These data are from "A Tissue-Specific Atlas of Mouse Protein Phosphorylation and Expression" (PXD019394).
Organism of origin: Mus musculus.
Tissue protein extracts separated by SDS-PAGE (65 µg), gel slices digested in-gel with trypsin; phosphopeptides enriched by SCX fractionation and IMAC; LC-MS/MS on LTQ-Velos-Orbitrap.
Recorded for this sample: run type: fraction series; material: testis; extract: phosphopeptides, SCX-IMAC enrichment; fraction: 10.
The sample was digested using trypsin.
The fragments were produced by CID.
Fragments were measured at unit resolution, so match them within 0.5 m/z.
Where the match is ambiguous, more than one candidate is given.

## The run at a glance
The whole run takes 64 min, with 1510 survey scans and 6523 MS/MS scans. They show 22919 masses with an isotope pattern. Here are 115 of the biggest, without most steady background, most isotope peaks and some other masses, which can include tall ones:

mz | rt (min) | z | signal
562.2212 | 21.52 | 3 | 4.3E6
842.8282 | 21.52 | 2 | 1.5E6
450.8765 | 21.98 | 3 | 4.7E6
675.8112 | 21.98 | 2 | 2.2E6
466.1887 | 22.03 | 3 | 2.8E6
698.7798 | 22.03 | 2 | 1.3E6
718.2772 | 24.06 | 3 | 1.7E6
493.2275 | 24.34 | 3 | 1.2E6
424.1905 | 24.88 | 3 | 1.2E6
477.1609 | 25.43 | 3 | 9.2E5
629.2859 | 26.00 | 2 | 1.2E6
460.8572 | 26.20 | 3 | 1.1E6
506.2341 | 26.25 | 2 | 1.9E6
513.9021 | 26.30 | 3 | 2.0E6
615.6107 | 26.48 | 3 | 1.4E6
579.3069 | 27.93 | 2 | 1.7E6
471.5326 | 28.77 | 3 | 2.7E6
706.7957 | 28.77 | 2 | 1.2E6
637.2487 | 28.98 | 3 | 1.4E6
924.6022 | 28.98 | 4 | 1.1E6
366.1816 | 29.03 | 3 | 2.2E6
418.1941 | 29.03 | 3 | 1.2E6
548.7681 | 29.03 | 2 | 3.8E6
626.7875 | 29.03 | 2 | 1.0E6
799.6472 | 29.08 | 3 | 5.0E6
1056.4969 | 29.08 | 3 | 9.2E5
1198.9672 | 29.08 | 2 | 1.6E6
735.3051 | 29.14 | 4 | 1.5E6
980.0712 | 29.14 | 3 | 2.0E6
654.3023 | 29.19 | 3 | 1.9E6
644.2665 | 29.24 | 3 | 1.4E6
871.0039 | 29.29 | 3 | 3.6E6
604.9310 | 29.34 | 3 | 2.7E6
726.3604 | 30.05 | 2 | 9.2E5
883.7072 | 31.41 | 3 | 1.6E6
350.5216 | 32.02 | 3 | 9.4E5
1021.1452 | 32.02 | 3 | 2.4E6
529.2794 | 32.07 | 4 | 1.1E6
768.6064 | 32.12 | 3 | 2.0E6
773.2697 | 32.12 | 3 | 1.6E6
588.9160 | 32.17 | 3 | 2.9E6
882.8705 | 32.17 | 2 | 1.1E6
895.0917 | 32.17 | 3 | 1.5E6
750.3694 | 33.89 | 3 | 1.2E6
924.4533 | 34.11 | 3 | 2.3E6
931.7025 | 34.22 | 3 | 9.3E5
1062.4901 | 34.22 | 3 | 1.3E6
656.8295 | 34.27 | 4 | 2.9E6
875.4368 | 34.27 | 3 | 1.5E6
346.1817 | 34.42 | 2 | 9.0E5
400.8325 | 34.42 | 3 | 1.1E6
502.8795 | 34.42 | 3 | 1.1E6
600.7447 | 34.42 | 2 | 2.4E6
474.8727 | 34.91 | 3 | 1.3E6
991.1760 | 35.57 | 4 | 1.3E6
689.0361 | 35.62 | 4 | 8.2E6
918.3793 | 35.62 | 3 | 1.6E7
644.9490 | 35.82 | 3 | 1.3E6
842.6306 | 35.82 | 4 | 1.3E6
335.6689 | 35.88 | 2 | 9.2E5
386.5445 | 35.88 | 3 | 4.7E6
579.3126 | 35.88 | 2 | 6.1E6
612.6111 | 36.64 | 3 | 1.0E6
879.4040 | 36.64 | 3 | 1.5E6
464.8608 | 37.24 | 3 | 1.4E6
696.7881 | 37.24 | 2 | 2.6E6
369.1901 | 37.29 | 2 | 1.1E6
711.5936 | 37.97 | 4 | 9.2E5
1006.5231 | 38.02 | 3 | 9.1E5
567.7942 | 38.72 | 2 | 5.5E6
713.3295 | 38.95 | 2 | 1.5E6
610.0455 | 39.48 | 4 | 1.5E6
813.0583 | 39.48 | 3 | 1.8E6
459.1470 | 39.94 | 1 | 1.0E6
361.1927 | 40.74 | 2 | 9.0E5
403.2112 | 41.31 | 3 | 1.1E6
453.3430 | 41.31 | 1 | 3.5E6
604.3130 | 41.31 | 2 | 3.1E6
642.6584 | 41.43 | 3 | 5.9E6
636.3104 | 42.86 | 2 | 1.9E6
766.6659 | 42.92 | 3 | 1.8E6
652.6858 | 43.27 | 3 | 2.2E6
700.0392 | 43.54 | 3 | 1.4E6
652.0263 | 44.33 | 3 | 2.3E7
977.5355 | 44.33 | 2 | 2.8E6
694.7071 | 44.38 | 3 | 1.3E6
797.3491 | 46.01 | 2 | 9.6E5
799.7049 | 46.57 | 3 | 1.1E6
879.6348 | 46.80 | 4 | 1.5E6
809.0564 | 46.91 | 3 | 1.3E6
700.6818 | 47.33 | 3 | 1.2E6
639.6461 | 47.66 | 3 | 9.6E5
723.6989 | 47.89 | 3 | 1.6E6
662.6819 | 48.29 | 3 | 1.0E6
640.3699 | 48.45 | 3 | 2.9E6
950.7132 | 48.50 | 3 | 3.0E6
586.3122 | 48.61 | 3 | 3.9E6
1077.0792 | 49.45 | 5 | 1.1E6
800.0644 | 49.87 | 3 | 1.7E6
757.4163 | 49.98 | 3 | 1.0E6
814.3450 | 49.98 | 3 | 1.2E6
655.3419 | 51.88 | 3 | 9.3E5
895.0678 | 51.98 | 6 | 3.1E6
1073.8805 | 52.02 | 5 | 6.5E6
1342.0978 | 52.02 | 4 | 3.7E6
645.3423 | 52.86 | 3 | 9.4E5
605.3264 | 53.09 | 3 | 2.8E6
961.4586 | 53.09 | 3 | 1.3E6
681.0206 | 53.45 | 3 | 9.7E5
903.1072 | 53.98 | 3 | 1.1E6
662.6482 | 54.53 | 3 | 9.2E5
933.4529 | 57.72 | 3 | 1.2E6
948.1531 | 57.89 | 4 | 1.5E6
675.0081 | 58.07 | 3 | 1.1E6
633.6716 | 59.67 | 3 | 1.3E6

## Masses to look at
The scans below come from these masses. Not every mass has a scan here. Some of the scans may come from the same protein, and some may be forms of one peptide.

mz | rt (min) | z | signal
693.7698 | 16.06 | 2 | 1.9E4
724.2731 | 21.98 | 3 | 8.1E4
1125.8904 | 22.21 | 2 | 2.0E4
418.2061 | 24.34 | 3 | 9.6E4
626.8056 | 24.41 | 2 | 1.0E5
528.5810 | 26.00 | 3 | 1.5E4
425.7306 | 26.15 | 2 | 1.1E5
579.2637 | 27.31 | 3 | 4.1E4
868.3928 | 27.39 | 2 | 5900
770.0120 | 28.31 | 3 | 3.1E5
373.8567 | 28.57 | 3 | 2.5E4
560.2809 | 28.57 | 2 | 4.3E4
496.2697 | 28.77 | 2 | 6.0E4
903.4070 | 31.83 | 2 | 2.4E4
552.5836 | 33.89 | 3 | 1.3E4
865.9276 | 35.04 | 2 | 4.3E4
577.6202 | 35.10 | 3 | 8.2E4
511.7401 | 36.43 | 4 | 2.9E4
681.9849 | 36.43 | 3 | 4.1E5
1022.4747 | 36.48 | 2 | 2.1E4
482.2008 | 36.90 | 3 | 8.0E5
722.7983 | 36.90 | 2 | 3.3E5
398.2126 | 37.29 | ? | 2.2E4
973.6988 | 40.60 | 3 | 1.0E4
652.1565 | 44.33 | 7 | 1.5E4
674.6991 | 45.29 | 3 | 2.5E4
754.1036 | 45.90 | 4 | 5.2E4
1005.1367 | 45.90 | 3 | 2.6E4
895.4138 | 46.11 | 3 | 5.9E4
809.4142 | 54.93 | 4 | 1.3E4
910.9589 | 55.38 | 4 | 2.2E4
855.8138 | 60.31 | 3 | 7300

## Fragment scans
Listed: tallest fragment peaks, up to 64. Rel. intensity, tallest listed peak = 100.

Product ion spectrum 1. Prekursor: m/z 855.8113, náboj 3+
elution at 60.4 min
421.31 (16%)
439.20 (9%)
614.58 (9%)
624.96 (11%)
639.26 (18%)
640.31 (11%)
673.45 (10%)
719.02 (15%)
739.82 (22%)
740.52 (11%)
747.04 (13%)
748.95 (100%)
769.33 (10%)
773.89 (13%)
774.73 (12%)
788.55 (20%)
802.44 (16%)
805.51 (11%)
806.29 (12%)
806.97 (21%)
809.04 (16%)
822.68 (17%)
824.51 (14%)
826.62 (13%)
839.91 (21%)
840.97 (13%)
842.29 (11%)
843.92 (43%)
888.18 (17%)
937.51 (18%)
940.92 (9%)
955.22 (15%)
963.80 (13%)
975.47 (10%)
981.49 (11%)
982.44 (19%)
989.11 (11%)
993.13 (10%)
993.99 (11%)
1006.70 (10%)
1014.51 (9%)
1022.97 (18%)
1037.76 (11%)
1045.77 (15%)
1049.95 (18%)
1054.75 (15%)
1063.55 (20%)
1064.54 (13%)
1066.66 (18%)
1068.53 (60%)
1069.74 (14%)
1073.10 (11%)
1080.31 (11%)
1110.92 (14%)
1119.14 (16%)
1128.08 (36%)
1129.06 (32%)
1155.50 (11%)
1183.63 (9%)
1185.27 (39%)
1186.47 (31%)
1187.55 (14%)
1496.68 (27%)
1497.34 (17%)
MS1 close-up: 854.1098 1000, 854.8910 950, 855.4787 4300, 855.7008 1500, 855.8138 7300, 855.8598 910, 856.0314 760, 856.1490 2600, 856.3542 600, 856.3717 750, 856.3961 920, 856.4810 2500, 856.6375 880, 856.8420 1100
Top hit: LKLGEIVTTIPTIGFNVETVEYK selected as M+1 (75%); else anything else (25%)
Source protein: ADP-ribosylation factor 1 (Arf1, P84078) (or a close relative), if the peptide is right
Marked peaks:
| m/z | ion |
|---|---|
| 439.20 | y3 |
| 624.96 | b12-H2O 2+ |
| 639.26 | y5 |
| 719.02 | b14 2+ |
| 748.95 | y13 2+ |
| 805.51 | y14 2+ |
| 937.51 | b9-H2O |
| 981.49 | y8 |
| 1014.51 | b19 2+ |
| 1063.55 | b20 2+ |
| 1068.53 | b10 |
| 1119.14 | b21-H2O 2+ |
| 1128.08 | b21 2+ |
| 1496.68 | y13 |

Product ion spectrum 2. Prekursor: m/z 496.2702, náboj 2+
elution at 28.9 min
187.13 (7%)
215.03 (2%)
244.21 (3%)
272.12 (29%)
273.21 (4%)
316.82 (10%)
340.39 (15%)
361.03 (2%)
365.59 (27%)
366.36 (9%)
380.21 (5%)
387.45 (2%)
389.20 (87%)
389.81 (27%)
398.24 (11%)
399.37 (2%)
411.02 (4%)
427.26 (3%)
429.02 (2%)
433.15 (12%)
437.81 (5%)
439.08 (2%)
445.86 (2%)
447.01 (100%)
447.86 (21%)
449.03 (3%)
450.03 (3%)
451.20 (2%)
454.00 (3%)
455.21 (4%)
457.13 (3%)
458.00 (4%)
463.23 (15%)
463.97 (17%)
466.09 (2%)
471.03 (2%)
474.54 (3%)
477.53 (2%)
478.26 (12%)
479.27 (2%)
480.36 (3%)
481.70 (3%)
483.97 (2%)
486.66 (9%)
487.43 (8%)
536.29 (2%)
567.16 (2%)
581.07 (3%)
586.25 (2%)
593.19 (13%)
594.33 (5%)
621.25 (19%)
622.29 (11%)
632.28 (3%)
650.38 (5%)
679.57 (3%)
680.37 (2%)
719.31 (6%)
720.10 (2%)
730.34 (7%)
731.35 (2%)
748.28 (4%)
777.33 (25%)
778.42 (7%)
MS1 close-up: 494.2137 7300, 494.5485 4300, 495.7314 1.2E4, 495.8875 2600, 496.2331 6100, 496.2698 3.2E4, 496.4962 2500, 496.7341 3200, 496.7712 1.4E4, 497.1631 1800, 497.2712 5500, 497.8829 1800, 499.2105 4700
Top hit: no reliable match

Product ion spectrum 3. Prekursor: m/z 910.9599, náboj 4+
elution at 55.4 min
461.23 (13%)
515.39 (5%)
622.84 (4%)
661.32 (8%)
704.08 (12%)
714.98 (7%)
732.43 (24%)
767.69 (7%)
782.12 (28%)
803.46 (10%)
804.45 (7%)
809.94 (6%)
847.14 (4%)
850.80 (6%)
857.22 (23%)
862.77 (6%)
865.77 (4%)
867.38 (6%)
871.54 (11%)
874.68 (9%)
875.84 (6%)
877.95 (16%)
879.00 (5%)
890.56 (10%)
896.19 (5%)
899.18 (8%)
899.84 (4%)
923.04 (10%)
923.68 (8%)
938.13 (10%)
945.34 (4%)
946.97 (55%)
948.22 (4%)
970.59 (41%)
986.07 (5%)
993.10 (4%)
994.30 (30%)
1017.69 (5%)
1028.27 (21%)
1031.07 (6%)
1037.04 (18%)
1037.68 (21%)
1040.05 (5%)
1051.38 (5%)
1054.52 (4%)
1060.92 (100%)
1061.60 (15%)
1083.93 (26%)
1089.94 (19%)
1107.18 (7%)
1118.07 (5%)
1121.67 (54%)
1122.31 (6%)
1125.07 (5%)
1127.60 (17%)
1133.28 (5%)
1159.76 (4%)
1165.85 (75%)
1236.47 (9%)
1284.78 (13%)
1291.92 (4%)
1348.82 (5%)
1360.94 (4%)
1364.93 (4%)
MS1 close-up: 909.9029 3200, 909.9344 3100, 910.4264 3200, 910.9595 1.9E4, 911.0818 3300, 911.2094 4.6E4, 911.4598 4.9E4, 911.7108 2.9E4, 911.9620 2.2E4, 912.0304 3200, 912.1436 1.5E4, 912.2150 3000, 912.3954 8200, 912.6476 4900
Top hit: RILSDVTHS[+79.9663]AVFGVPAS[+79.9663]KSTQLLQAAAAEASLNK (20%); else RILSDVTHS[+79.9663]AVFGVPASKS[+79.9663]TQLLQAAAAEASLNK (20%); else RILS[+79.9663]DVTHSAVFGVPAS[+79.9663]KSTQLLQAAAAEASLNK (20%); else RILS[+79.9663]DVTHSAVFGVPASKS[+79.9663]TQLLQAAAAEASLNK (15%); else anything else (25%)
The doubt is over which residue is modified.
Source protein: AP2-associated protein kinase 1 (Aak1, Q3UHJ0), if the peptide is right
Marked peaks for the first candidate:
| m/z | ion |
|---|---|
| 461.23 | y4 |
| 515.39 | y5-NH3 |
| 661.32 | y6 |
| 704.08 | b12 2+ |
| 732.43 | y7 |
| 782.12 | b14 2+ |
| 803.46 | y8 |
| 804.45 | y8 13C |
| 874.68 | y9 or y26-H3PO4 3+ |
| 938.13 | b27-H3PO4 3+ |
| 970.59 | b27 3+ |
| 994.30 | b28 3+ |
| 1040.05 | y20 2+ |
| 1060.92 | b30 3+ |
| 1089.94 | y21 2+ or b31 3+ |
| 1118.07 | y22 2+ |
| 1127.60 | b32 3+ |
| 1165.85 | b33 3+ |
| 1284.78 | b23 2+ |
| 1348.82 | b24 2+ |

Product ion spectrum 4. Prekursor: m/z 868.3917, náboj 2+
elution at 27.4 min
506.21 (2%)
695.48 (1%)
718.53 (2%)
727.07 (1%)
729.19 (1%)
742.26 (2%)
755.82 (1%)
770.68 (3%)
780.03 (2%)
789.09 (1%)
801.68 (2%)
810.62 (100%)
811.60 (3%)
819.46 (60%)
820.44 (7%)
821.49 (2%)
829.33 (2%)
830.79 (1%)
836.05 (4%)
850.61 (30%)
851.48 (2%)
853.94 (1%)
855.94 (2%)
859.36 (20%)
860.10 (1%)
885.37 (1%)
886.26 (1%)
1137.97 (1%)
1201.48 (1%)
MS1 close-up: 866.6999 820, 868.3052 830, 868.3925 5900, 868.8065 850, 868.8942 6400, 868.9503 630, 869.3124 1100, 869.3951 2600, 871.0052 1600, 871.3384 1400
Top hit: ENGPREPAAGGS[+79.9663]LSGTR (30%); else ENGPREPAAGGSLS[+79.9663]GTR (25%); else ENGPREPAAGGSLSGT[+79.9663]R (10%); else anything else (35%)
The doubt is over which residue is modified.
Source protein: TBC1 domain family member 10A (Tbc1d10a, P58802), if the peptide is right
Marked peaks for the first candidate:
| m/z | ion |
|---|---|
| 718.53 | y14 2+ |
| 819.46 | precursor-H3PO4 2+ |
| 859.36 | precursor-H2O 2+ |

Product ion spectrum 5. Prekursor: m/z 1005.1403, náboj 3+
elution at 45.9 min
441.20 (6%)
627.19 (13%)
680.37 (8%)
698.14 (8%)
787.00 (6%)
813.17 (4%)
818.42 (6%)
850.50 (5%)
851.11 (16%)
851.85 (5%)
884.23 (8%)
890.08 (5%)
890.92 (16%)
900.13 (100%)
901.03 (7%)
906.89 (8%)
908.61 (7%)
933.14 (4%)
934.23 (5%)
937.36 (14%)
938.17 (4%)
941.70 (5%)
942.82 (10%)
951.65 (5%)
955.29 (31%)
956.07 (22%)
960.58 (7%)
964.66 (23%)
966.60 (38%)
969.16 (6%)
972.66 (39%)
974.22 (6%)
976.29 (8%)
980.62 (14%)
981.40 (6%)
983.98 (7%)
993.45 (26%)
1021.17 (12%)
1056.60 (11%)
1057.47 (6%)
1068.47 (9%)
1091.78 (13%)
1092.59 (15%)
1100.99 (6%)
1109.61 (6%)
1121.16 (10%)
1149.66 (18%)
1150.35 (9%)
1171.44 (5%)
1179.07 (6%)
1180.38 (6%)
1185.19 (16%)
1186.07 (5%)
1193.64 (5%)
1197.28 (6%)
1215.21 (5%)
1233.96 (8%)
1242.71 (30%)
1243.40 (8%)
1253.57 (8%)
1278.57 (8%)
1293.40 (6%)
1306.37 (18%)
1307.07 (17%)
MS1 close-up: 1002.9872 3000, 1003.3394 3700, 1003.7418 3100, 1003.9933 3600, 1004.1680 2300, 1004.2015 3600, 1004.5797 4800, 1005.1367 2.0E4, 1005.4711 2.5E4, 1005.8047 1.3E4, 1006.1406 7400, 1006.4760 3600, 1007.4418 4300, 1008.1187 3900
Top hit: EGSQGADADAALEPEYRPVS[+79.9663]PLPEIGHK (75%); else EGSQGADADAALEPEY[+79.9663]RPVSPLPEIGHK (25%)
The doubt is over which residue is modified.
Source protein: 5'-3' DNA helicase ZGRF1 (Zgrf1, Q0VGT4)
Marked peaks for the first candidate:
| m/z | ion |
|---|---|
| 441.20 | b5-H2O |
| 627.19 | b7-H2O or y11 2+ |
| 680.37 | y6 |
| 787.00 | y13 2+ |
| 851.11 | y15-H3PO4 2+ |
| 900.13 | y15 2+ |
| 955.29 | b11-H2O |
| 964.66 | y16 2+ |
| 972.66 | precursor-H3PO4 3+ |
| 1021.17 | y17 2+ |
| 1056.60 | y18 2+ |
| 1068.47 | b12-H2O |
| 1149.66 | y20 2+ |
| 1185.19 | y21 2+ |
| 1193.64 | y22-H3PO4 2+ |
| 1242.71 | y22 2+ |
| 1253.57 | y11 |
| 1278.57 | y23 2+ |
| 1307.07 | y24 2+ |

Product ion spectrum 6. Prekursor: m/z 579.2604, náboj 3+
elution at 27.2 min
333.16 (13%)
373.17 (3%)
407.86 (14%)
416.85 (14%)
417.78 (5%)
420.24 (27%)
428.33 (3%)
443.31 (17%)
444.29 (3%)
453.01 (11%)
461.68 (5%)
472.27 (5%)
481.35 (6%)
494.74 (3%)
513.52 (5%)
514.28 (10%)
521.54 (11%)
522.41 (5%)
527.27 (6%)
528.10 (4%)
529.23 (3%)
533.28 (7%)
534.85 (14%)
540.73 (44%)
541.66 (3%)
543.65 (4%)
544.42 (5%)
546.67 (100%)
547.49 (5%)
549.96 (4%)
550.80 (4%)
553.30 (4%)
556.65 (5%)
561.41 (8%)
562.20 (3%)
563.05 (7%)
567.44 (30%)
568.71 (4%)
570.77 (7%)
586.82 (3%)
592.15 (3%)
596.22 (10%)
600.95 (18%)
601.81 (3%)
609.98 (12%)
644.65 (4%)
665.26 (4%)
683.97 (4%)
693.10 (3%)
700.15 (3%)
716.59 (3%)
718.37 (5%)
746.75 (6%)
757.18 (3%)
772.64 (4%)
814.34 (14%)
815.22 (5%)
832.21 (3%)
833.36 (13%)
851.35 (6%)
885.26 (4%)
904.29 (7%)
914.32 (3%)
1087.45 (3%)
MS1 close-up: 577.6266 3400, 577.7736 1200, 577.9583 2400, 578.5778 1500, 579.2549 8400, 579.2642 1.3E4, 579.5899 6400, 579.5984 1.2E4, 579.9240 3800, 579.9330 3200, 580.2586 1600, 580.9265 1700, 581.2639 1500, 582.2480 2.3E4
Top hit: ENGPREPAAGGS[+79.9663]LSGTR (98%)
Source protein: TBC1 domain family member 10A (Tbc1d10a, P58802)
Marked peaks:
| m/z | ion |
|---|---|
| 333.16 | y3 |
| 407.86 | y8 2+ |
| 420.24 | y4 |
| 443.31 | y9 2+ |
| 453.01 | b9-H2O 2+ |
| 461.68 | b9 2+ |
| 527.27 | y11 2+ |
| 533.28 | y5 |
| 546.67 | precursor-H3PO4 3+ |
| 553.30 | b12-H3PO4 2+ |
| 609.98 | b13-H3PO4 2+ |
| 665.26 | b6-H2O |
| 700.15 | y6 |
| 718.37 | y14 2+ |
| 757.18 | y7 |
| 814.34 | y8 |
| 815.22 | y8 13C |
| 833.36 | b8-H2O |
| 851.35 | b8 |
| 885.26 | y9 |

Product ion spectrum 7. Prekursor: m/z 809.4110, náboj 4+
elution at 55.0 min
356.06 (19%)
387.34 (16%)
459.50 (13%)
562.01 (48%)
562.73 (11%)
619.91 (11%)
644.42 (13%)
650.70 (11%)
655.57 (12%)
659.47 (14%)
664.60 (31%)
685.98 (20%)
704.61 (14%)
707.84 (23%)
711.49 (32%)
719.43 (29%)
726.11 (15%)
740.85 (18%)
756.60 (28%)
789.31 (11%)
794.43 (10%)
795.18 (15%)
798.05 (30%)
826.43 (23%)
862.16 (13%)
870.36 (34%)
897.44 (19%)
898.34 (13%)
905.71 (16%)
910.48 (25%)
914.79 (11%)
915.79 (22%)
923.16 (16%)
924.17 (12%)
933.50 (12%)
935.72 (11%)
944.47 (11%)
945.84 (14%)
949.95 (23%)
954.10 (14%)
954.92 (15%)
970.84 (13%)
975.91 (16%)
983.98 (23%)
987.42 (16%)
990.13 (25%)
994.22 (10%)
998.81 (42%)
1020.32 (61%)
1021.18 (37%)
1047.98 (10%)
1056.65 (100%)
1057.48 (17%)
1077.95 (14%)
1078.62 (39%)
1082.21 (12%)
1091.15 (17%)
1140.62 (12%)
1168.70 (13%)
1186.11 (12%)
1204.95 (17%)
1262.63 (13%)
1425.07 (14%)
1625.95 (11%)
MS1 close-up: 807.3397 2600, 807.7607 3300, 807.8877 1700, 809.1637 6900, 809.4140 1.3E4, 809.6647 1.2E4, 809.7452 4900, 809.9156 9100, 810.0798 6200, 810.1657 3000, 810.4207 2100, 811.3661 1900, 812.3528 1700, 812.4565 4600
Top hit: KEEEAVLVGGEWSPSLDGLDPQ[+0.9840]ADPQVLVR (65%); else KEEEAVLVGGEWSPSLDGLDPQADPQVLVR selected as M+1 (30%)
A deamidated peptide is hard to tell from a heavier isotope of the unmodified one.
Source protein: Cell cycle and apoptosis regulator protein 2 (Ccar2, Q8VDP4)
Marked peaks for the first candidate:
| m/z | ion |
|---|---|
| 387.34 | y3 |
| 619.91 | y11 2+ |
| 664.60 | b12 2+ |
| 707.84 | b13 2+ |
| 711.49 | y6 |
| 756.60 | b14 2+ |
| 826.43 | y7 |
| 897.44 | y8 |
| 933.50 | b18-H2O 2+ |
| 954.92 | y18 2+ |
| 990.13 | b19-H2O 2+ |
| 998.81 | b19 2+ |
| 1056.65 | b20 2+ |
| 1140.62 | y21 2+ |
| 1204.95 | b23 2+ |
| 1262.63 | b24 2+ |
| 1425.07 | y27 2+ or b27 2+ |

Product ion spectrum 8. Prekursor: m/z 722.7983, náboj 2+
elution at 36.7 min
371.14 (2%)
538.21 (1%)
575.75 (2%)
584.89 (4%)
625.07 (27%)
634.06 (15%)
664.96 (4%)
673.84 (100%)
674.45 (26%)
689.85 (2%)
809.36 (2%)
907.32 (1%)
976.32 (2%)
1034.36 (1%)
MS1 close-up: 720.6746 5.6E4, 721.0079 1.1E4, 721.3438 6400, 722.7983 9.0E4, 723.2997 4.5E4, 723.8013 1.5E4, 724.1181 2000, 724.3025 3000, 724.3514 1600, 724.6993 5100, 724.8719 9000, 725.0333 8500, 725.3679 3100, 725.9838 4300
Top hit: RRS[+79.9663]FS[+79.9663]IS[+79.9663]PVR (85%); else anything else (15%)
Source protein: Protein SON (Son, Q9QX47)
Marked peaks:
| m/z | ion |
|---|---|
| 371.14 | y3 |
| 538.21 | y4 |
| 673.84 | precursor-H3PO4 2+ |
| 809.36 | b6-H3PO4 |
| 907.32 | b6 |
| 976.32 | b7-H3PO4 |
| 1034.36 | y8-H3PO4 |

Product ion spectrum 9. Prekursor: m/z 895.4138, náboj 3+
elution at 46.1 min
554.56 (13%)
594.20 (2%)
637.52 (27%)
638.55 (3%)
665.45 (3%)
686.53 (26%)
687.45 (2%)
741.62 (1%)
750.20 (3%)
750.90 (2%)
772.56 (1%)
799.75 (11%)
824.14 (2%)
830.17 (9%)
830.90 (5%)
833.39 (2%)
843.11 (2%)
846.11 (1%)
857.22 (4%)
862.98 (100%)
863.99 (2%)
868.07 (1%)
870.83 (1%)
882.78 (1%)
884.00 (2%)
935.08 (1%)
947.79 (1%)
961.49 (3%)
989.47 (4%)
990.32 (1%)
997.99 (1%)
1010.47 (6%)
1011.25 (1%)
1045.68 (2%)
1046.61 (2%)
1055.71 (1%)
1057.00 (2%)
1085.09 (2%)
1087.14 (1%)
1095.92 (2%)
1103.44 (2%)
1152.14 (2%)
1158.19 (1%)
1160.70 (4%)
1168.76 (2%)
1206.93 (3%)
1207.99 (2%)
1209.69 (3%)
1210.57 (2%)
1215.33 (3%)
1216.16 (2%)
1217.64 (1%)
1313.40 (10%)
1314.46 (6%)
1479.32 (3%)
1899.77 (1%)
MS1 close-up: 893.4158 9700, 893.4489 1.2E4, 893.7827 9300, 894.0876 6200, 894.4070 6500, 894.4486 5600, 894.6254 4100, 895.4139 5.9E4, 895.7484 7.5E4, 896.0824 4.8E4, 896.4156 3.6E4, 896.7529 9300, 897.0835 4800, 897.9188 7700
Top hit: HEDLVAPSAS[+79.9663]PEPS[+79.9663]PPQPLFRPR (75%); else HEDLVAPS[+79.9663]ASPEPS[+79.9663]PPQPLFRPR (25%)
The doubt is over which residue is modified.
Source protein: Histone-lysine N-methyltransferase SETD1B (Setd1b, Q8CFT2)
Marked peaks for the first candidate:
| m/z | ion |
|---|---|
| 554.56 | y9 2+ |
| 637.52 | y11-H3PO4 2+ |
| 665.45 | b6 |
| 686.53 | y11 2+ |
| 750.20 | y13-H3PO4 2+ |
| 799.75 | y13 2+ |
| 862.98 | precursor-H3PO4 3+ |
| 961.49 | y17-H3PO4 2+ |
| 989.47 | b10-H3PO4 |
| 990.32 | b10-H3PO4 13C |
| 1152.14 | y20 2+ |
| 1160.70 | y21-H3PO4 2+ |
| 1209.69 | y21 2+ |
| 1215.33 | b12-H3PO4 |
| 1216.16 | b12-H3PO4 13C |
| 1313.40 | b12 |
| 1314.46 | b12 13C |

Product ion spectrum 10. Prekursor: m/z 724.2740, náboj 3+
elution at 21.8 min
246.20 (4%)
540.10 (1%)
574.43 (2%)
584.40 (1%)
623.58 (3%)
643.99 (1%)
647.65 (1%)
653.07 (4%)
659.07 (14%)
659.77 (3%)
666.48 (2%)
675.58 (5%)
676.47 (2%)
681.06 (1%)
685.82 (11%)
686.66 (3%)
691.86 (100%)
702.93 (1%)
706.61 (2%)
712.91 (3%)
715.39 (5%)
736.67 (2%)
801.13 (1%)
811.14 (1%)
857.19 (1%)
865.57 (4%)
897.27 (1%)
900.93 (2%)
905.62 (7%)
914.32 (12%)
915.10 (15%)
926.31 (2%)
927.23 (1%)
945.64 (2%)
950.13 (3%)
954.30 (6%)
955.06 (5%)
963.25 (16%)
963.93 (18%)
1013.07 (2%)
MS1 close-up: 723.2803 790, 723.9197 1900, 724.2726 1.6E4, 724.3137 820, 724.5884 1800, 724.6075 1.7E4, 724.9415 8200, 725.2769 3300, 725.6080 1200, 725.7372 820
Top hit: SGKNS[+79.9663]QEDS[+79.9663]EDSEEKDVK (70%); else SGKNS[+79.9663]QEDSEDS[+79.9663]EEKDVK (15%); else S[+79.9663]GKNSQEDS[+79.9663]EDSEEKDVK (10%)
The doubt is over which residue is modified.
Source protein: Nuclear ubiquitous casein and cyclin-dependent kinase substrate 1 (Nucks1, Q80XU3)
Marked peaks for the first candidate:
| m/z | ion |
|---|---|
| 246.20 | y2 |
| 623.58 | y10 2+ |
| 691.86 | precursor-H3PO4 3+ |
| 712.91 | b12 2+ |
| 914.32 | b16-H3PO4 2+ |
| 950.13 | y15 2+ |
| 954.30 | b16-H2O 2+ |
| 963.25 | b16 2+ |
| 1013.07 | b17 2+ |

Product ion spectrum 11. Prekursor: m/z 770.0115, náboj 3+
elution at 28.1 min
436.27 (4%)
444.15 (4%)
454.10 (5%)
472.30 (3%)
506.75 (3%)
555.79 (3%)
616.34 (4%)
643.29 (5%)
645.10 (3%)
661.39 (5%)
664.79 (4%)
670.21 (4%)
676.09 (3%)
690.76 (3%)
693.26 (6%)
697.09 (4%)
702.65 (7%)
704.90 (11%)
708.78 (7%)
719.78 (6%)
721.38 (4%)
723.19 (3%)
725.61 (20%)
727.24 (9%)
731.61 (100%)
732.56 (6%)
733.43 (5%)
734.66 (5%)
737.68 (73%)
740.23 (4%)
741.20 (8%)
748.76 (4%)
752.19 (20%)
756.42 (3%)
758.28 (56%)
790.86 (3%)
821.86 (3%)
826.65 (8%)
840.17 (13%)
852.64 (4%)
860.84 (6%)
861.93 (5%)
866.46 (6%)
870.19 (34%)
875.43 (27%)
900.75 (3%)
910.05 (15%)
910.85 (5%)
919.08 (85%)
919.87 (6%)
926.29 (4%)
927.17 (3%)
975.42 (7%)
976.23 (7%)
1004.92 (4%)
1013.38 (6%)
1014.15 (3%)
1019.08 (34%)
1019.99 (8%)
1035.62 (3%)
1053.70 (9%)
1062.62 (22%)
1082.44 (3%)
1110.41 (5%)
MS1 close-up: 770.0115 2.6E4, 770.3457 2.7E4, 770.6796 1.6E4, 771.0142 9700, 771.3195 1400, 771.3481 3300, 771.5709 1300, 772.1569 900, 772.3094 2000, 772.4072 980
Top hit: SPSSLSANVTSS[+79.9663]PKGS[+79.9663]PSSSRK (30%); else SPSSLSANVTSSPKGS[+79.9663]PSS[+79.9663]SRK (10%); else SPSSLSANVTSS[+79.9663]PKGSPSS[+79.9663]SRK (10%); else SPSSLSANVTSSPKGS[+79.9663]PSSS[+79.9663]RK (10%); else anything else (40%)
The doubt is over which residue is modified.
Source protein: Ubiquitin carboxyl-terminal hydrolase 32 (Usp32, F8VPZ3), if the peptide is right
Marked peaks for the first candidate:
| m/z | ion |
|---|---|
| 472.30 | b5 |
| 661.39 | y6 |
| 727.24 | b8-NH3 |
| 737.68 | precursor-H3PO4 3+ |
| 741.20 | b15 2+ or y21 3+ |
| 826.65 | y16-H3PO4 2+ |
| 840.17 | y15 2+ |
| 870.19 | y17-H3PO4 2+ |
| 875.43 | y16 2+ |
| 910.05 | y17-H2O 2+ |
| 919.08 | y17 2+ |
| 1019.08 | y19 2+ |
| 1053.70 | y20-H2O 2+ |
| 1062.62 | y20 2+ |

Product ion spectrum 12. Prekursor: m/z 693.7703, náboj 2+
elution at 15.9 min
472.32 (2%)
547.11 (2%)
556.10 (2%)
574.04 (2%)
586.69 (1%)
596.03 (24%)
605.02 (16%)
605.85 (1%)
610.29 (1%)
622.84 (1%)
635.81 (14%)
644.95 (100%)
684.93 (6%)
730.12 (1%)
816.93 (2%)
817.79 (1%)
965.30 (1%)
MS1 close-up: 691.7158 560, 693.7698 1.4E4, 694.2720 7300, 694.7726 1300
Top hit: no peptide assigned

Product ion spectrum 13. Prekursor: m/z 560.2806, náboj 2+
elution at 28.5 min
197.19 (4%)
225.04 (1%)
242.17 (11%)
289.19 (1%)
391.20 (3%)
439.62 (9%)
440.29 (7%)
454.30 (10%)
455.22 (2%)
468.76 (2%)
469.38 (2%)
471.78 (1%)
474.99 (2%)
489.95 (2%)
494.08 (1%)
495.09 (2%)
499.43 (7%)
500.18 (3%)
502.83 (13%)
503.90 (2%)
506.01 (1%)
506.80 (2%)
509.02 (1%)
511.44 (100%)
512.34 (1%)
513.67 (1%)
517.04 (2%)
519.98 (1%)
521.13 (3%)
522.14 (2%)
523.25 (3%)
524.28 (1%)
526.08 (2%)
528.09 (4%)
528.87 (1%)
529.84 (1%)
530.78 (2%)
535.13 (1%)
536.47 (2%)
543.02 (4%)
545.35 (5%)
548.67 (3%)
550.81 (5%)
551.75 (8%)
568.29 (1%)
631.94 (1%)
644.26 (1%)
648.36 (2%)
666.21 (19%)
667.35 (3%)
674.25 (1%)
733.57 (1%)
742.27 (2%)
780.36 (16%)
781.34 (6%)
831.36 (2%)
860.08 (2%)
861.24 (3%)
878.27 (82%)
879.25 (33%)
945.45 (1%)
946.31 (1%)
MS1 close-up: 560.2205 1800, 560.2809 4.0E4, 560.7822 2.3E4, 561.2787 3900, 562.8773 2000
Top hit: LKPDS[+79.9663]PLNR (99%)
Source protein: DNA-binding protein RFX2 (Rfx2, P48379)
Marked peaks:
| m/z | ion |
|---|---|
| 242.17 | b2 |
| 439.62 | y7 2+ |
| 454.30 | b4 |
| 455.22 | b4 13C |
| 499.43 | y4 |
| 511.44 | precursor-H3PO4 2+ |
| 523.25 | b5-H3PO4 |
| 524.28 | b5-H3PO4 13C |
| 568.29 | y5-H3PO4 |
| 648.36 | y5-H2O |
| 666.21 | y5 |
| 667.35 | y5 13C |
| 780.36 | y7-H3PO4 |
| 861.24 | y7-NH3 |
| 878.27 | y7 |
| 879.25 | y7 13C |

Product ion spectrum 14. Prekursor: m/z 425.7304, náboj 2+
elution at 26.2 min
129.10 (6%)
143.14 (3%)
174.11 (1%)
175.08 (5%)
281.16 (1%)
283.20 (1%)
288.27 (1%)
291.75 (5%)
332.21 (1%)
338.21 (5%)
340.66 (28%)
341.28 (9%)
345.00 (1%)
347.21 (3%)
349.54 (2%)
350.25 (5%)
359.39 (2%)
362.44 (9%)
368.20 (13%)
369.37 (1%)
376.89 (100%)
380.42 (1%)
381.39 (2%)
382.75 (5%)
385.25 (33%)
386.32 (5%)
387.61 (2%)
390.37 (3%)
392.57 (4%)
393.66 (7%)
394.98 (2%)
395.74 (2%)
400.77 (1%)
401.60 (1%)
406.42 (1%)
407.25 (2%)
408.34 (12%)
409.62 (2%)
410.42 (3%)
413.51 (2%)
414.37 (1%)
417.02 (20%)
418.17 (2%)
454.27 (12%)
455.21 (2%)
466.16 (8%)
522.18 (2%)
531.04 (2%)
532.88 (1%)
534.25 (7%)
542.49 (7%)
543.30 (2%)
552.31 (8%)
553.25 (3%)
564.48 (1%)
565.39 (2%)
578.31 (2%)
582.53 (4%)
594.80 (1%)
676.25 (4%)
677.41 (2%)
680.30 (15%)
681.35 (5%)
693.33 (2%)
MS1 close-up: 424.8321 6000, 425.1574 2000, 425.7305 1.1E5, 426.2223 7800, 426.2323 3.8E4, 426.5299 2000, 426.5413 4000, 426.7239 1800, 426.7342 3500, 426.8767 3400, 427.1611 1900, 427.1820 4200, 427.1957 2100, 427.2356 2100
Top hit: GIKS[+79.9663]PLR (85%); else anything else (15%)
Source protein: SMC5-SMC6 complex localization factor protein 2 (Slf2, Q6P9P0)
Marked peaks:
| m/z | ion |
|---|---|
| 143.14 | a2 |
| 175.08 | y1 |
| 291.75 | y5-H3PO4 2+ |
| 340.66 | y5 2+ |
| 368.20 | b4-H3PO4 or y3-NH3 |
| 376.89 | precursor-H3PO4 2+ |
| 385.25 | y3 |
| 386.32 | y3 13C |
| 417.02 | precursor-H2O 2+ |
| 454.27 | y4-H3PO4 |
| 455.21 | y4-H3PO4 13C |
| 466.16 | b4 |
| 534.25 | y4-H2O |
| 552.31 | y4 |
| 553.25 | y4 13C |
| 578.31 | b6-H3PO4 |
| 676.25 | b6 |
| 677.41 | b6 13C |
| 680.30 | y5 |
| 681.35 | y5 13C |

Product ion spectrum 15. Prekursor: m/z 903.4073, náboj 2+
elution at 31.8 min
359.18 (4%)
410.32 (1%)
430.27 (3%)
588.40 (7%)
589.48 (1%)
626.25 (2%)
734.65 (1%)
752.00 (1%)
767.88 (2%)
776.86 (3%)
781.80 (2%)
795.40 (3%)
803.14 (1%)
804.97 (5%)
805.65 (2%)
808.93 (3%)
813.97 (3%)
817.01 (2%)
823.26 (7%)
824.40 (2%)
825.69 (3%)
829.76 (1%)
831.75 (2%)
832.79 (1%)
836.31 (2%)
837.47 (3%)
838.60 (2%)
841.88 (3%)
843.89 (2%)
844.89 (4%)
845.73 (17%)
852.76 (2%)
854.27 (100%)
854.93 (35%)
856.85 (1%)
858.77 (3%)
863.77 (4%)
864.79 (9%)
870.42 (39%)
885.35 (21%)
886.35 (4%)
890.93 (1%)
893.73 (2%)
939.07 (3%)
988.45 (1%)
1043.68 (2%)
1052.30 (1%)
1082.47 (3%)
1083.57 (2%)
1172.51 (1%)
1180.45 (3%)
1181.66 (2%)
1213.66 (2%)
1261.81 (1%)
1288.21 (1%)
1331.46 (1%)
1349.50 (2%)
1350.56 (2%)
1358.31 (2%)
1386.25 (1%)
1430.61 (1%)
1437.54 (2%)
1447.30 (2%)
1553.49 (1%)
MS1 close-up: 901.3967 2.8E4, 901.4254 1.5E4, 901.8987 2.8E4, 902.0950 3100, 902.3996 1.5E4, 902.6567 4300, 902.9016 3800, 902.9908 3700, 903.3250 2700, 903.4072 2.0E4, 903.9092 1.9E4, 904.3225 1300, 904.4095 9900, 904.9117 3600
Top hit: [-17.0265]-QKEGAEGAS[+79.9663]PSLSAAPSR (85%); else anything else (15%)
Source protein: ATPase family gene 2 protein homolog A (Afg2a, Q3UMC0)
Marked peaks:
| m/z | ion |
|---|---|
| 359.18 | y3 |
| 430.27 | y4 |
| 588.40 | y6 |
| 589.48 | y6 13C |
| 823.26 | b9-H3PO4 |
| 824.40 | b9-H3PO4 13C |
| 854.27 | precursor-H3PO4 2+ |
| 885.35 | y9 |
| 886.35 | y9 13C |
| 1082.47 | y12-H3PO4 |
| 1083.57 | y12-H3PO4 13C |
| 1180.45 | y12 |
| 1437.54 | y15 |

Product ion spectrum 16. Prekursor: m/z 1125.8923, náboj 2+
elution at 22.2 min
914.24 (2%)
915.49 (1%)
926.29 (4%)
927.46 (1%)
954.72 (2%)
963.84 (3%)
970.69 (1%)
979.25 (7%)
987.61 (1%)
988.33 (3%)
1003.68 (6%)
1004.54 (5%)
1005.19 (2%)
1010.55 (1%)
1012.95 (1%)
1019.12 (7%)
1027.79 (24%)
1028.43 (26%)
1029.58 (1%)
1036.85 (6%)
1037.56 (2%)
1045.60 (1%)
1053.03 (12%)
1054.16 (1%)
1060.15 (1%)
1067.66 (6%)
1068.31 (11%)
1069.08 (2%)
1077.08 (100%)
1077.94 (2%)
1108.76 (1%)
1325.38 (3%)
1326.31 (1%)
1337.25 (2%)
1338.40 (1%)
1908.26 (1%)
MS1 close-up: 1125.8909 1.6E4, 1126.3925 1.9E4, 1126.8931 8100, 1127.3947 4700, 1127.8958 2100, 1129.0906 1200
Top hit: SGKNS[+79.9663]QEDS[+79.9663]EDS[+79.9663]EEKDVK (30%); else S[+79.9663]GKNSQEDS[+79.9663]EDS[+79.9663]EEKDVK (30%); else anything else (40%)
The doubt is over which residue is modified.
Source protein: Nuclear ubiquitous casein and cyclin-dependent kinase substrate 1 (Nucks1, Q80XU3), if the peptide is right
Marked peaks for the first candidate:
| m/z | ion |
|---|---|
| 914.24 | y7 |
| 926.29 | b8 |
| 927.46 | b8 13C |
| 1053.03 | b17 2+ |
| 1077.08 | precursor-H3PO4 2+ |
| 1325.38 | y10 |
| 1326.31 | y10 13C |
| 1337.25 | b11 |
| 1338.40 | b11 13C |

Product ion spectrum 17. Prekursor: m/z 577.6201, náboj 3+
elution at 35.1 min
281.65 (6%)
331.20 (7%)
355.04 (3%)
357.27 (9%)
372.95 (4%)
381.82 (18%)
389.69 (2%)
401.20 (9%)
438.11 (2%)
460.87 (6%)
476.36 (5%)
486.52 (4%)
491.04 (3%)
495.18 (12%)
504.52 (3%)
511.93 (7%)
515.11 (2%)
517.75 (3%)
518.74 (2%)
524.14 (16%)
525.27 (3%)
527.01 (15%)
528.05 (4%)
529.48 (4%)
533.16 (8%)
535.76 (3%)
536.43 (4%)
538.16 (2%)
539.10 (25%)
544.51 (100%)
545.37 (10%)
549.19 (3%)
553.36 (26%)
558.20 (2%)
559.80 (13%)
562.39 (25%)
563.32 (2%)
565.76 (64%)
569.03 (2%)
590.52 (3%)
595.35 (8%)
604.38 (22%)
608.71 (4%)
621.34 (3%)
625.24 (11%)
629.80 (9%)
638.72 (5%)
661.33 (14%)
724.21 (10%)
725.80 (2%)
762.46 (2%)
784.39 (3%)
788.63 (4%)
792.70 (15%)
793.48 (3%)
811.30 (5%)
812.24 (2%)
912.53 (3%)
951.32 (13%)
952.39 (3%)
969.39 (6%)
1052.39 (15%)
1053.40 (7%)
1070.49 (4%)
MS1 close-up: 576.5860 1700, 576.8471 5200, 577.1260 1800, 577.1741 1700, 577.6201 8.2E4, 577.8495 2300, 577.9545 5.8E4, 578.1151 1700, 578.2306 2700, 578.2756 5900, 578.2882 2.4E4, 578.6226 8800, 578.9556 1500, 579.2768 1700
Top hit: HGPAQAVTGTSVTS[+79.9663]PIK (95%)
Source protein: Cyclin-T2 (Ccnt2, Q7TQK0)
Marked peaks:
| m/z | ion |
|---|---|
| 357.27 | y3 |
| 381.82 | b8 2+ |
| 401.20 | b9-H2O 2+ |
| 460.87 | b10 2+ |
| 495.18 | b11-H2O 2+ |
| 524.14 | y4 |
| 525.27 | y4 13C |
| 535.76 | y10 2+ |
| 562.39 | b6 |
| 563.32 | b6 13C |
| 595.35 | b13-H2O 2+ |
| 604.38 | b13 2+ |
| 625.24 | y5 |
| 638.72 | b14-H3PO4 2+ |
| 661.33 | b7 |
| 724.21 | y6 |
| 762.46 | b8 |
| 792.70 | b16 2+ |
| 811.30 | y7 |
| 812.24 | y7 13C |
| 912.53 | y8 |
| 969.39 | y9 |
| 1070.49 | y10 |

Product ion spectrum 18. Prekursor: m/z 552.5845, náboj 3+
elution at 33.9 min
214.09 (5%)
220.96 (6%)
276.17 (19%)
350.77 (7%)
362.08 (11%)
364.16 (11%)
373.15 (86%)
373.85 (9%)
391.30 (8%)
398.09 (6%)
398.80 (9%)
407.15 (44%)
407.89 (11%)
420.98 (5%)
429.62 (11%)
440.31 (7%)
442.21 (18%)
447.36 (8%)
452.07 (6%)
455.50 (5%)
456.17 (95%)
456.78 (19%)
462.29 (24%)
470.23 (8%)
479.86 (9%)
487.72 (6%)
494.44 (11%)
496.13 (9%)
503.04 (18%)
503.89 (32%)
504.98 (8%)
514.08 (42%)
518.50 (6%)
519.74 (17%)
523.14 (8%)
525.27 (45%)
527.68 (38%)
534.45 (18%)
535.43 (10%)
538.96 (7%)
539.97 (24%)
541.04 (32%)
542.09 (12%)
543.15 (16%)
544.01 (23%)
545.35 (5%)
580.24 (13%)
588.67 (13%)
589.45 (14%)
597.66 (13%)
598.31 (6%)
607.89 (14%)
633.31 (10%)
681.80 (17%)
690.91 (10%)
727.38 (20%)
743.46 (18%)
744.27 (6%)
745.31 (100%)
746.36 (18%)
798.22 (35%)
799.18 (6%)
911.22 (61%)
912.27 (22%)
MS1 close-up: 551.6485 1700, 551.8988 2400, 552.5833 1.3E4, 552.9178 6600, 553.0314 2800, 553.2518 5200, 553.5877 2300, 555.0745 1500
Top hit: RS[+79.9663]ESSGNLPSVADTR (80%); else RSES[+79.9663]SGNLPSVADTR (10%); else RSESS[+79.9663]GNLPSVADTR (10%)
The doubt is over which residue is modified.
Source protein: A-kinase anchor protein 1, mitochondrial (Akap1, O08715)
Marked peaks for the first candidate:
| m/z | ion |
|---|---|
| 276.17 | y2 |
| 350.77 | b7-H3PO4 2+ |
| 373.15 | y7 2+ |
| 391.30 | y3 or b7-NH3 2+ |
| 407.15 | b8-H3PO4 2+ |
| 429.62 | y8 2+ |
| 442.21 | b4-H3PO4 |
| 447.36 | b8-H2O 2+ |
| 455.50 | b9-H3PO4 2+ |
| 456.17 | b8 2+ |
| 462.29 | y4 |
| 523.14 | b4-NH3 |
| 539.97 | b4 or b10-NH3 2+ |
| 543.15 | y5-H2O |
| 597.66 | b11 2+ |
| 633.31 | b12 2+ |
| 681.80 | b13-H2O 2+ |
| 690.91 | b13 2+ |
| 745.31 | y7 |
| 746.36 | y7 13C |
| 798.22 | b7 |
| 799.18 | b7 13C |
| 911.22 | b8 |
| 912.27 | b8 13C |

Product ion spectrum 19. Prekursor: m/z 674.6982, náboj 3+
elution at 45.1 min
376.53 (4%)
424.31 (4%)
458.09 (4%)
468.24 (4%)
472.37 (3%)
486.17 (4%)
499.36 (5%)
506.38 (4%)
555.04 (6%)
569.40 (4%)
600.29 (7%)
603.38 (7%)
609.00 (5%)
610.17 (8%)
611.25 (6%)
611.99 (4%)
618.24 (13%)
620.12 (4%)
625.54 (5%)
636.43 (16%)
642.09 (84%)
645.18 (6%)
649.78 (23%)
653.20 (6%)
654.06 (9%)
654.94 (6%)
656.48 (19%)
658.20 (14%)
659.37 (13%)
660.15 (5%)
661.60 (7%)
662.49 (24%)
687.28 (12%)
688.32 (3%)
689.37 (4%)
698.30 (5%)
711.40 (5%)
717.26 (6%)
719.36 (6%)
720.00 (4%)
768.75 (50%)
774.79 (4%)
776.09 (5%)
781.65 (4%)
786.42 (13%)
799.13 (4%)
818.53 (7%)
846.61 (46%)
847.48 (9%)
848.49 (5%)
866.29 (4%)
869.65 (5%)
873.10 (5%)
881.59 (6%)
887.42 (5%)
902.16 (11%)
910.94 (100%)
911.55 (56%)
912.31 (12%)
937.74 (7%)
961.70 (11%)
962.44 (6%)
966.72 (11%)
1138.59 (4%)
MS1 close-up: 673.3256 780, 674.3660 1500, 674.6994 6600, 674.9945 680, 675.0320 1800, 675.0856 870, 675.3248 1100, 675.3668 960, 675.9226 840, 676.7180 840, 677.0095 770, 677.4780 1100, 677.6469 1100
Top hit: VTEGVVDVIVYPSATDKTK selected as M+1 (99%)
Source protein: Probable RNA-binding protein 46 (Rbm46, P86049)
Marked peaks:
| m/z | ion |
|---|---|
| 468.24 | b5-H2O |
| 486.17 | b5 |
| 611.99 | y11 2+ |
| 636.43 | b12 2+ |
| 661.60 | y12 2+ |
| 768.75 | y14 2+ |
| 846.61 | y16 2+ |
| 887.42 | b17 2+ |
| 902.16 | y17-H2O 2+ |
| 910.94 | y17 2+ |
| 961.70 | y18 2+ |

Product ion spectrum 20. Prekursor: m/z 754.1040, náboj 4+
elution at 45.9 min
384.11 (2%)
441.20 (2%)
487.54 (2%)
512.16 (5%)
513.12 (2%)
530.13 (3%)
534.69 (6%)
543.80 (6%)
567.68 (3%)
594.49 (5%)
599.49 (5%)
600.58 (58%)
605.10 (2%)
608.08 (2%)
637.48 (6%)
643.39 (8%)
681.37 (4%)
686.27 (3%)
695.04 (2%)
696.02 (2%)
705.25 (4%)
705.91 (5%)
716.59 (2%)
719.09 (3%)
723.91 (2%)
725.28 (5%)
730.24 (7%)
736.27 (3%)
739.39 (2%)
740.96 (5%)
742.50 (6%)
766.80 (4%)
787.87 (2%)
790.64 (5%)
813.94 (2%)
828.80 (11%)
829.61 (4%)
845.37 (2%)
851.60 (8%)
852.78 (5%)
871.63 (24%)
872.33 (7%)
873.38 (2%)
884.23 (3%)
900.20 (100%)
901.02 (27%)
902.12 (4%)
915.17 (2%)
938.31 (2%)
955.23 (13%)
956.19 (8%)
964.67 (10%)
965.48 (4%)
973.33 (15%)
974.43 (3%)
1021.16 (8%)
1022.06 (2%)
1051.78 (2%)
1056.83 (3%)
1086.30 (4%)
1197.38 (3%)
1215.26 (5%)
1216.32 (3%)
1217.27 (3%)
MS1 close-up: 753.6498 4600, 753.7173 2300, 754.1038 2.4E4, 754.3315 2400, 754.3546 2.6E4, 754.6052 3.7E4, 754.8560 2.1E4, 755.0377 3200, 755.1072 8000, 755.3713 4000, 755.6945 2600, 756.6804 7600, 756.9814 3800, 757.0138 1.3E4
Top hit: EGSQGADADAALEPEYRPVS[+79.9663]PLPEIGHK (85%); else EGSQGADADAALEPEY[+79.9663]RPVSPLPEIGHK (5%)
The doubt is over which residue is modified.
Source protein: 5'-3' DNA helicase ZGRF1 (Zgrf1, Q0VGT4)
Marked peaks for the first candidate:
| m/z | ion |
|---|---|
| 384.11 | b4-H2O |
| 441.20 | b5-H2O |
| 600.58 | y15 3+ |
| 828.80 | y22 3+ |
| 871.63 | y24 3+ |
| 900.20 | y15 2+ |
| 964.67 | y16 2+ |
| 973.33 | b11 |
| 974.43 | b11 13C |
| 1021.16 | y17 2+ |

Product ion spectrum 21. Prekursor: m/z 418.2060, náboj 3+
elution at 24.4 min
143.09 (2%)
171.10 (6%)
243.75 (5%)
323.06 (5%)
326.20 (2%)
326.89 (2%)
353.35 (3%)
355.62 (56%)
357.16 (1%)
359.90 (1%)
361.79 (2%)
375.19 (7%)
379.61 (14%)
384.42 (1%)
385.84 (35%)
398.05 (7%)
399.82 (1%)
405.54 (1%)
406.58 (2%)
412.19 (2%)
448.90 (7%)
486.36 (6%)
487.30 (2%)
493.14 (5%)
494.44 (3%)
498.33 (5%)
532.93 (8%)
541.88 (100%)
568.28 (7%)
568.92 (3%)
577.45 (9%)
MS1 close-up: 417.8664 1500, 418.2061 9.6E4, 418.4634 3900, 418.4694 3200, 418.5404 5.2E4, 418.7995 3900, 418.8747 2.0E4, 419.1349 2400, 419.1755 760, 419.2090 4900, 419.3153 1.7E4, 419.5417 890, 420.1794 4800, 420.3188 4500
Top hit: VASVSRS[+79.9663]PVDR (85%); else VASVS[+79.9663]RSPVDR (15%)
The doubt is over which residue is modified.
Source protein: Centromere protein C (Cenpc, P49452)
Marked peaks for the first candidate:
| m/z | ion |
|---|---|
| 143.09 | a2 |
| 171.10 | b2 |
| 243.75 | y4 2+ |
| 379.61 | y10-H2O 3+ or y10-NH3 3+ |
| 385.84 | precursor-H3PO4 3+ |
| 448.90 | y7 2+ |
| 486.36 | y4 |
| 487.30 | y4 13C |
| 498.33 | y8 2+ |
| 541.88 | y9 2+ |
| 577.45 | y10 2+ |

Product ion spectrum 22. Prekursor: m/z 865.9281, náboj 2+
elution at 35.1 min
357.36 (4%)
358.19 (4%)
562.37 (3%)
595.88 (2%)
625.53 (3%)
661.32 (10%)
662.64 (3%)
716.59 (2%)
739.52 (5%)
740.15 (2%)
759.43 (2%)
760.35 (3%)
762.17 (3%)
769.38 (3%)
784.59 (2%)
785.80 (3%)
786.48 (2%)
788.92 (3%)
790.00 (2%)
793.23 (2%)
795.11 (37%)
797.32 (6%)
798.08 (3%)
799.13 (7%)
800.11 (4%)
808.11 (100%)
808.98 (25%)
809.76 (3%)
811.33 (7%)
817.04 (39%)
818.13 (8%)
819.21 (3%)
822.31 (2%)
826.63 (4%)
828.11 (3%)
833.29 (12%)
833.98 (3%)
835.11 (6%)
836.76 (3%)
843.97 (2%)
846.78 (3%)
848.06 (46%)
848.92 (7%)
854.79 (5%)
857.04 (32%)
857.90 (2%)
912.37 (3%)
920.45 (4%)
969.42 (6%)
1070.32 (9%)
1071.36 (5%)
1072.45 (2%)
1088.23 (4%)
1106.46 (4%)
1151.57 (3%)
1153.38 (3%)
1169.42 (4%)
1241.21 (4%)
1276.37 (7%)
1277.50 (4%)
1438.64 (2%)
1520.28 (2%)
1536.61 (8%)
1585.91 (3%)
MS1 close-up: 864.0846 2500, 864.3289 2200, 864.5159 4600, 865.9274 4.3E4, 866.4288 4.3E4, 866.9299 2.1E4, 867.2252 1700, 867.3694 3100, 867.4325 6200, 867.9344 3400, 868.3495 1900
Same neutral mass as scan 17, in a different charge state and at about the same time. Recurring here: scan 17's b6, b7, b8, y3, y7, y8, y9 and y10.
Top hit: HGPAQAVTGTSVTS[+79.9663]PIK (90%); else HGPAQAVTGTSVT[+79.9663]SPIK (10%)
The doubt is over which residue is modified.
Source protein: Cyclin-T2 (Ccnt2, Q7TQK0)
Marked peaks for the first candidate:
| m/z | ion |
|---|---|
| 357.36 | y3 |
| 562.37 | b6 |
| 661.32 | b7 |
| 762.17 | b8 |
| 797.32 | y16 2+ |
| 811.33 | y7 |
| 817.04 | precursor-H3PO4 2+ |
| 857.04 | precursor-H2O 2+ |
| 912.37 | y8 |
| 920.45 | b10 |
| 969.42 | y9 |
| 1070.32 | y10 |
| 1106.46 | b12 |
| 1151.57 | y11-H2O |
| 1169.42 | y11 |
| 1438.64 | y15-H3PO4 |
| 1536.61 | y15 |

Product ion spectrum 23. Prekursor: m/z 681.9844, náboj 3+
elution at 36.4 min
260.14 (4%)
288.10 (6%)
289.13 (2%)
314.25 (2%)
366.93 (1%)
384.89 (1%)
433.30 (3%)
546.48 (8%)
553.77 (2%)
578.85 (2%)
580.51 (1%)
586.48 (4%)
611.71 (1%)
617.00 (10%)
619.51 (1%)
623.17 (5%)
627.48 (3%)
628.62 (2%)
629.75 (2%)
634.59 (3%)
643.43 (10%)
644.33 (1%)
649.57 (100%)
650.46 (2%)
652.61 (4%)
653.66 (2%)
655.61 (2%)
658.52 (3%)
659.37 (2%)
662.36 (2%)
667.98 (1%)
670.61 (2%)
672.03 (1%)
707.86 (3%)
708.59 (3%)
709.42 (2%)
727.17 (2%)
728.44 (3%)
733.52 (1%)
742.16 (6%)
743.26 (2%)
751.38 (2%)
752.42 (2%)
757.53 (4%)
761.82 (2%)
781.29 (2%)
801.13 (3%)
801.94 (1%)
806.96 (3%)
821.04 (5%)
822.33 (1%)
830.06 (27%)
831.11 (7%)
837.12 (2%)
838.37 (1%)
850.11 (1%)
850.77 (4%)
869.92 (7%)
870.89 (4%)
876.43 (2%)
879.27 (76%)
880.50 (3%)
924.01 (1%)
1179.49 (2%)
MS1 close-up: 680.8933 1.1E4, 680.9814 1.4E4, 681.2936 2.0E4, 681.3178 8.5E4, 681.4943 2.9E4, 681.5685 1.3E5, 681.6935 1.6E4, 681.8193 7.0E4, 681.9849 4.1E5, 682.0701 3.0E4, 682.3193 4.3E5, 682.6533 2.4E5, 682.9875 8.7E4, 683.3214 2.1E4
Top hit: TWGSVVRS[+79.9663]PEGT[+79.9663]PQKVR (99%)
Source protein: Zinc finger C3HC-type protein 1 (Zc3hc1, Q80YV2)
Marked peaks:
| m/z | ion |
|---|---|
| 260.14 | a2 |
| 288.10 | b2 |
| 314.25 | y5 2+ |
| 433.30 | y7 2+ |
| 546.48 | y9 2+ |
| 627.48 | y5 |
| 629.75 | y10 2+ |
| 649.57 | precursor-H3PO4 3+ |
| 707.86 | y11 2+ |
| 757.53 | y12 2+ |
| 806.96 | y13 2+ |
| 830.06 | y15-H3PO4 2+ |
| 837.12 | b15-H3PO4 2+ |
| 879.27 | y15 2+ |

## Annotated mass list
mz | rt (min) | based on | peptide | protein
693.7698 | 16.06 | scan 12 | not assigned | -
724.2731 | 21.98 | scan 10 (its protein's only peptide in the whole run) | SGKNS[+79.9663]QEDS[+79.9663]EDSEEKDVK (site uncertain) | Nucks1 (rests on one peptide)
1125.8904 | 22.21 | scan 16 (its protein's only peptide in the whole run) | SGKNS[+79.9663]QEDS[+79.9663]EDS[+79.9663]EEKDVK (only a guess) | Nucks1, if the peptide is right (rests on one peptide)
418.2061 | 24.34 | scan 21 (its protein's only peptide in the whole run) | VASVSRS[+79.9663]PVDR (site uncertain) | Cenpc (rests on one peptide)
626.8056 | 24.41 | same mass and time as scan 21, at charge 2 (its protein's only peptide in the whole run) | VASVSRS[+79.9663]PVDR (site uncertain) | Cenpc (rests on one peptide)
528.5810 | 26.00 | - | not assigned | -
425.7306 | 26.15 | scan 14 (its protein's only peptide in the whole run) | GIKS[+79.9663]PLR | Slf2 (rests on one peptide)
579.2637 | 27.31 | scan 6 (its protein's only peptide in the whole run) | ENGPREPAAGGS[+79.9663]LSGTR | Tbc1d10a (rests on one peptide)
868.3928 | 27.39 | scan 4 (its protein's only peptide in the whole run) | ENGPREPAAGGS[+79.9663]LSGTR (only a guess) | Tbc1d10a, if the peptide is right (rests on one peptide)
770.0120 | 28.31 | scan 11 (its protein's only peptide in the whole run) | SPSSLSANVTSS[+79.9663]PKGS[+79.9663]PSSSRK (only a guess) | Usp32, if the peptide is right (rests on one peptide)
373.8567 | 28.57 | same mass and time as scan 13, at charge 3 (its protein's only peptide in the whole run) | LKPDS[+79.9663]PLNR | Rfx2 (rests on one peptide)
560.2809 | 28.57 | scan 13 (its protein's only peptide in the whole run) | LKPDS[+79.9663]PLNR | Rfx2 (rests on one peptide)
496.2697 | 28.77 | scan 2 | not assigned | -
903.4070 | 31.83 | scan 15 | [-17.0265]-QKEGAEGAS[+79.9663]PSLSAAPSR | Afg2a
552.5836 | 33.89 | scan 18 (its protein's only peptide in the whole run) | RS[+79.9663]ESSGNLPSVADTR (site uncertain) | Akap1 (rests on one peptide)
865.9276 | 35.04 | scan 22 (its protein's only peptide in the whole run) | HGPAQAVTGTSVTS[+79.9663]PIK (site uncertain) | Ccnt2 (rests on one peptide)
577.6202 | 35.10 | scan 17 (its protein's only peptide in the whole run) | HGPAQAVTGTSVTS[+79.9663]PIK | Ccnt2 (rests on one peptide)
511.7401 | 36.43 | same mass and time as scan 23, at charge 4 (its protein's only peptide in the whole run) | TWGSVVRS[+79.9663]PEGT[+79.9663]PQKVR | Zc3hc1 (rests on one peptide)
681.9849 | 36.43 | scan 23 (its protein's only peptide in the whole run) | TWGSVVRS[+79.9663]PEGT[+79.9663]PQKVR | Zc3hc1 (rests on one peptide)
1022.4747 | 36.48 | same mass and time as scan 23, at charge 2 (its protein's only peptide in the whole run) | TWGSVVRS[+79.9663]PEGT[+79.9663]PQKVR | Zc3hc1 (rests on one peptide)
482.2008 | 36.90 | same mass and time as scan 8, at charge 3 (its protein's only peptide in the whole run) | RRS[+79.9663]FS[+79.9663]IS[+79.9663]PVR | Son (rests on one peptide)
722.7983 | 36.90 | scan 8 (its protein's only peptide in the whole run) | RRS[+79.9663]FS[+79.9663]IS[+79.9663]PVR | Son (rests on one peptide)
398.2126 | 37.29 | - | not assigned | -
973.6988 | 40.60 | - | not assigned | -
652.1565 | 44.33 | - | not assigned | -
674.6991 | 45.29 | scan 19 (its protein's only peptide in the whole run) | VTEGVVDVIVYPSATDKTK selected as M+1 | Rbm46 (rests on one peptide)
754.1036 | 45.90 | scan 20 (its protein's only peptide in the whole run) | EGSQGADADAALEPEYRPVS[+79.9663]PLPEIGHK (site uncertain) | Zgrf1 (rests on one peptide)
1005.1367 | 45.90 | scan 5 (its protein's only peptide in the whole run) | EGSQGADADAALEPEYRPVS[+79.9663]PLPEIGHK (site uncertain) | Zgrf1 (rests on one peptide)
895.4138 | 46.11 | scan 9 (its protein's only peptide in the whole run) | HEDLVAPSAS[+79.9663]PEPS[+79.9663]PPQPLFRPR (site uncertain) | Setd1b (rests on one peptide)
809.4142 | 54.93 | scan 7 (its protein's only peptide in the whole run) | KEEEAVLVGGEWSPSLDGLDPQ[+0.9840]ADPQVLVR (uncertain) | Ccar2 (rests on one peptide)
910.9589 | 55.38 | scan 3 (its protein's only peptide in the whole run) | RILSDVTHS[+79.9663]AVFGVPAS[+79.9663]KSTQLLQAAAAEASLNK (only a guess) | Aak1, if the peptide is right (rests on one peptide)
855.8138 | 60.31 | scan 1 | LKLGEIVTTIPTIGFNVETVEYK selected as M+1 (uncertain) | Arf1 (or a close relative), if the peptide is right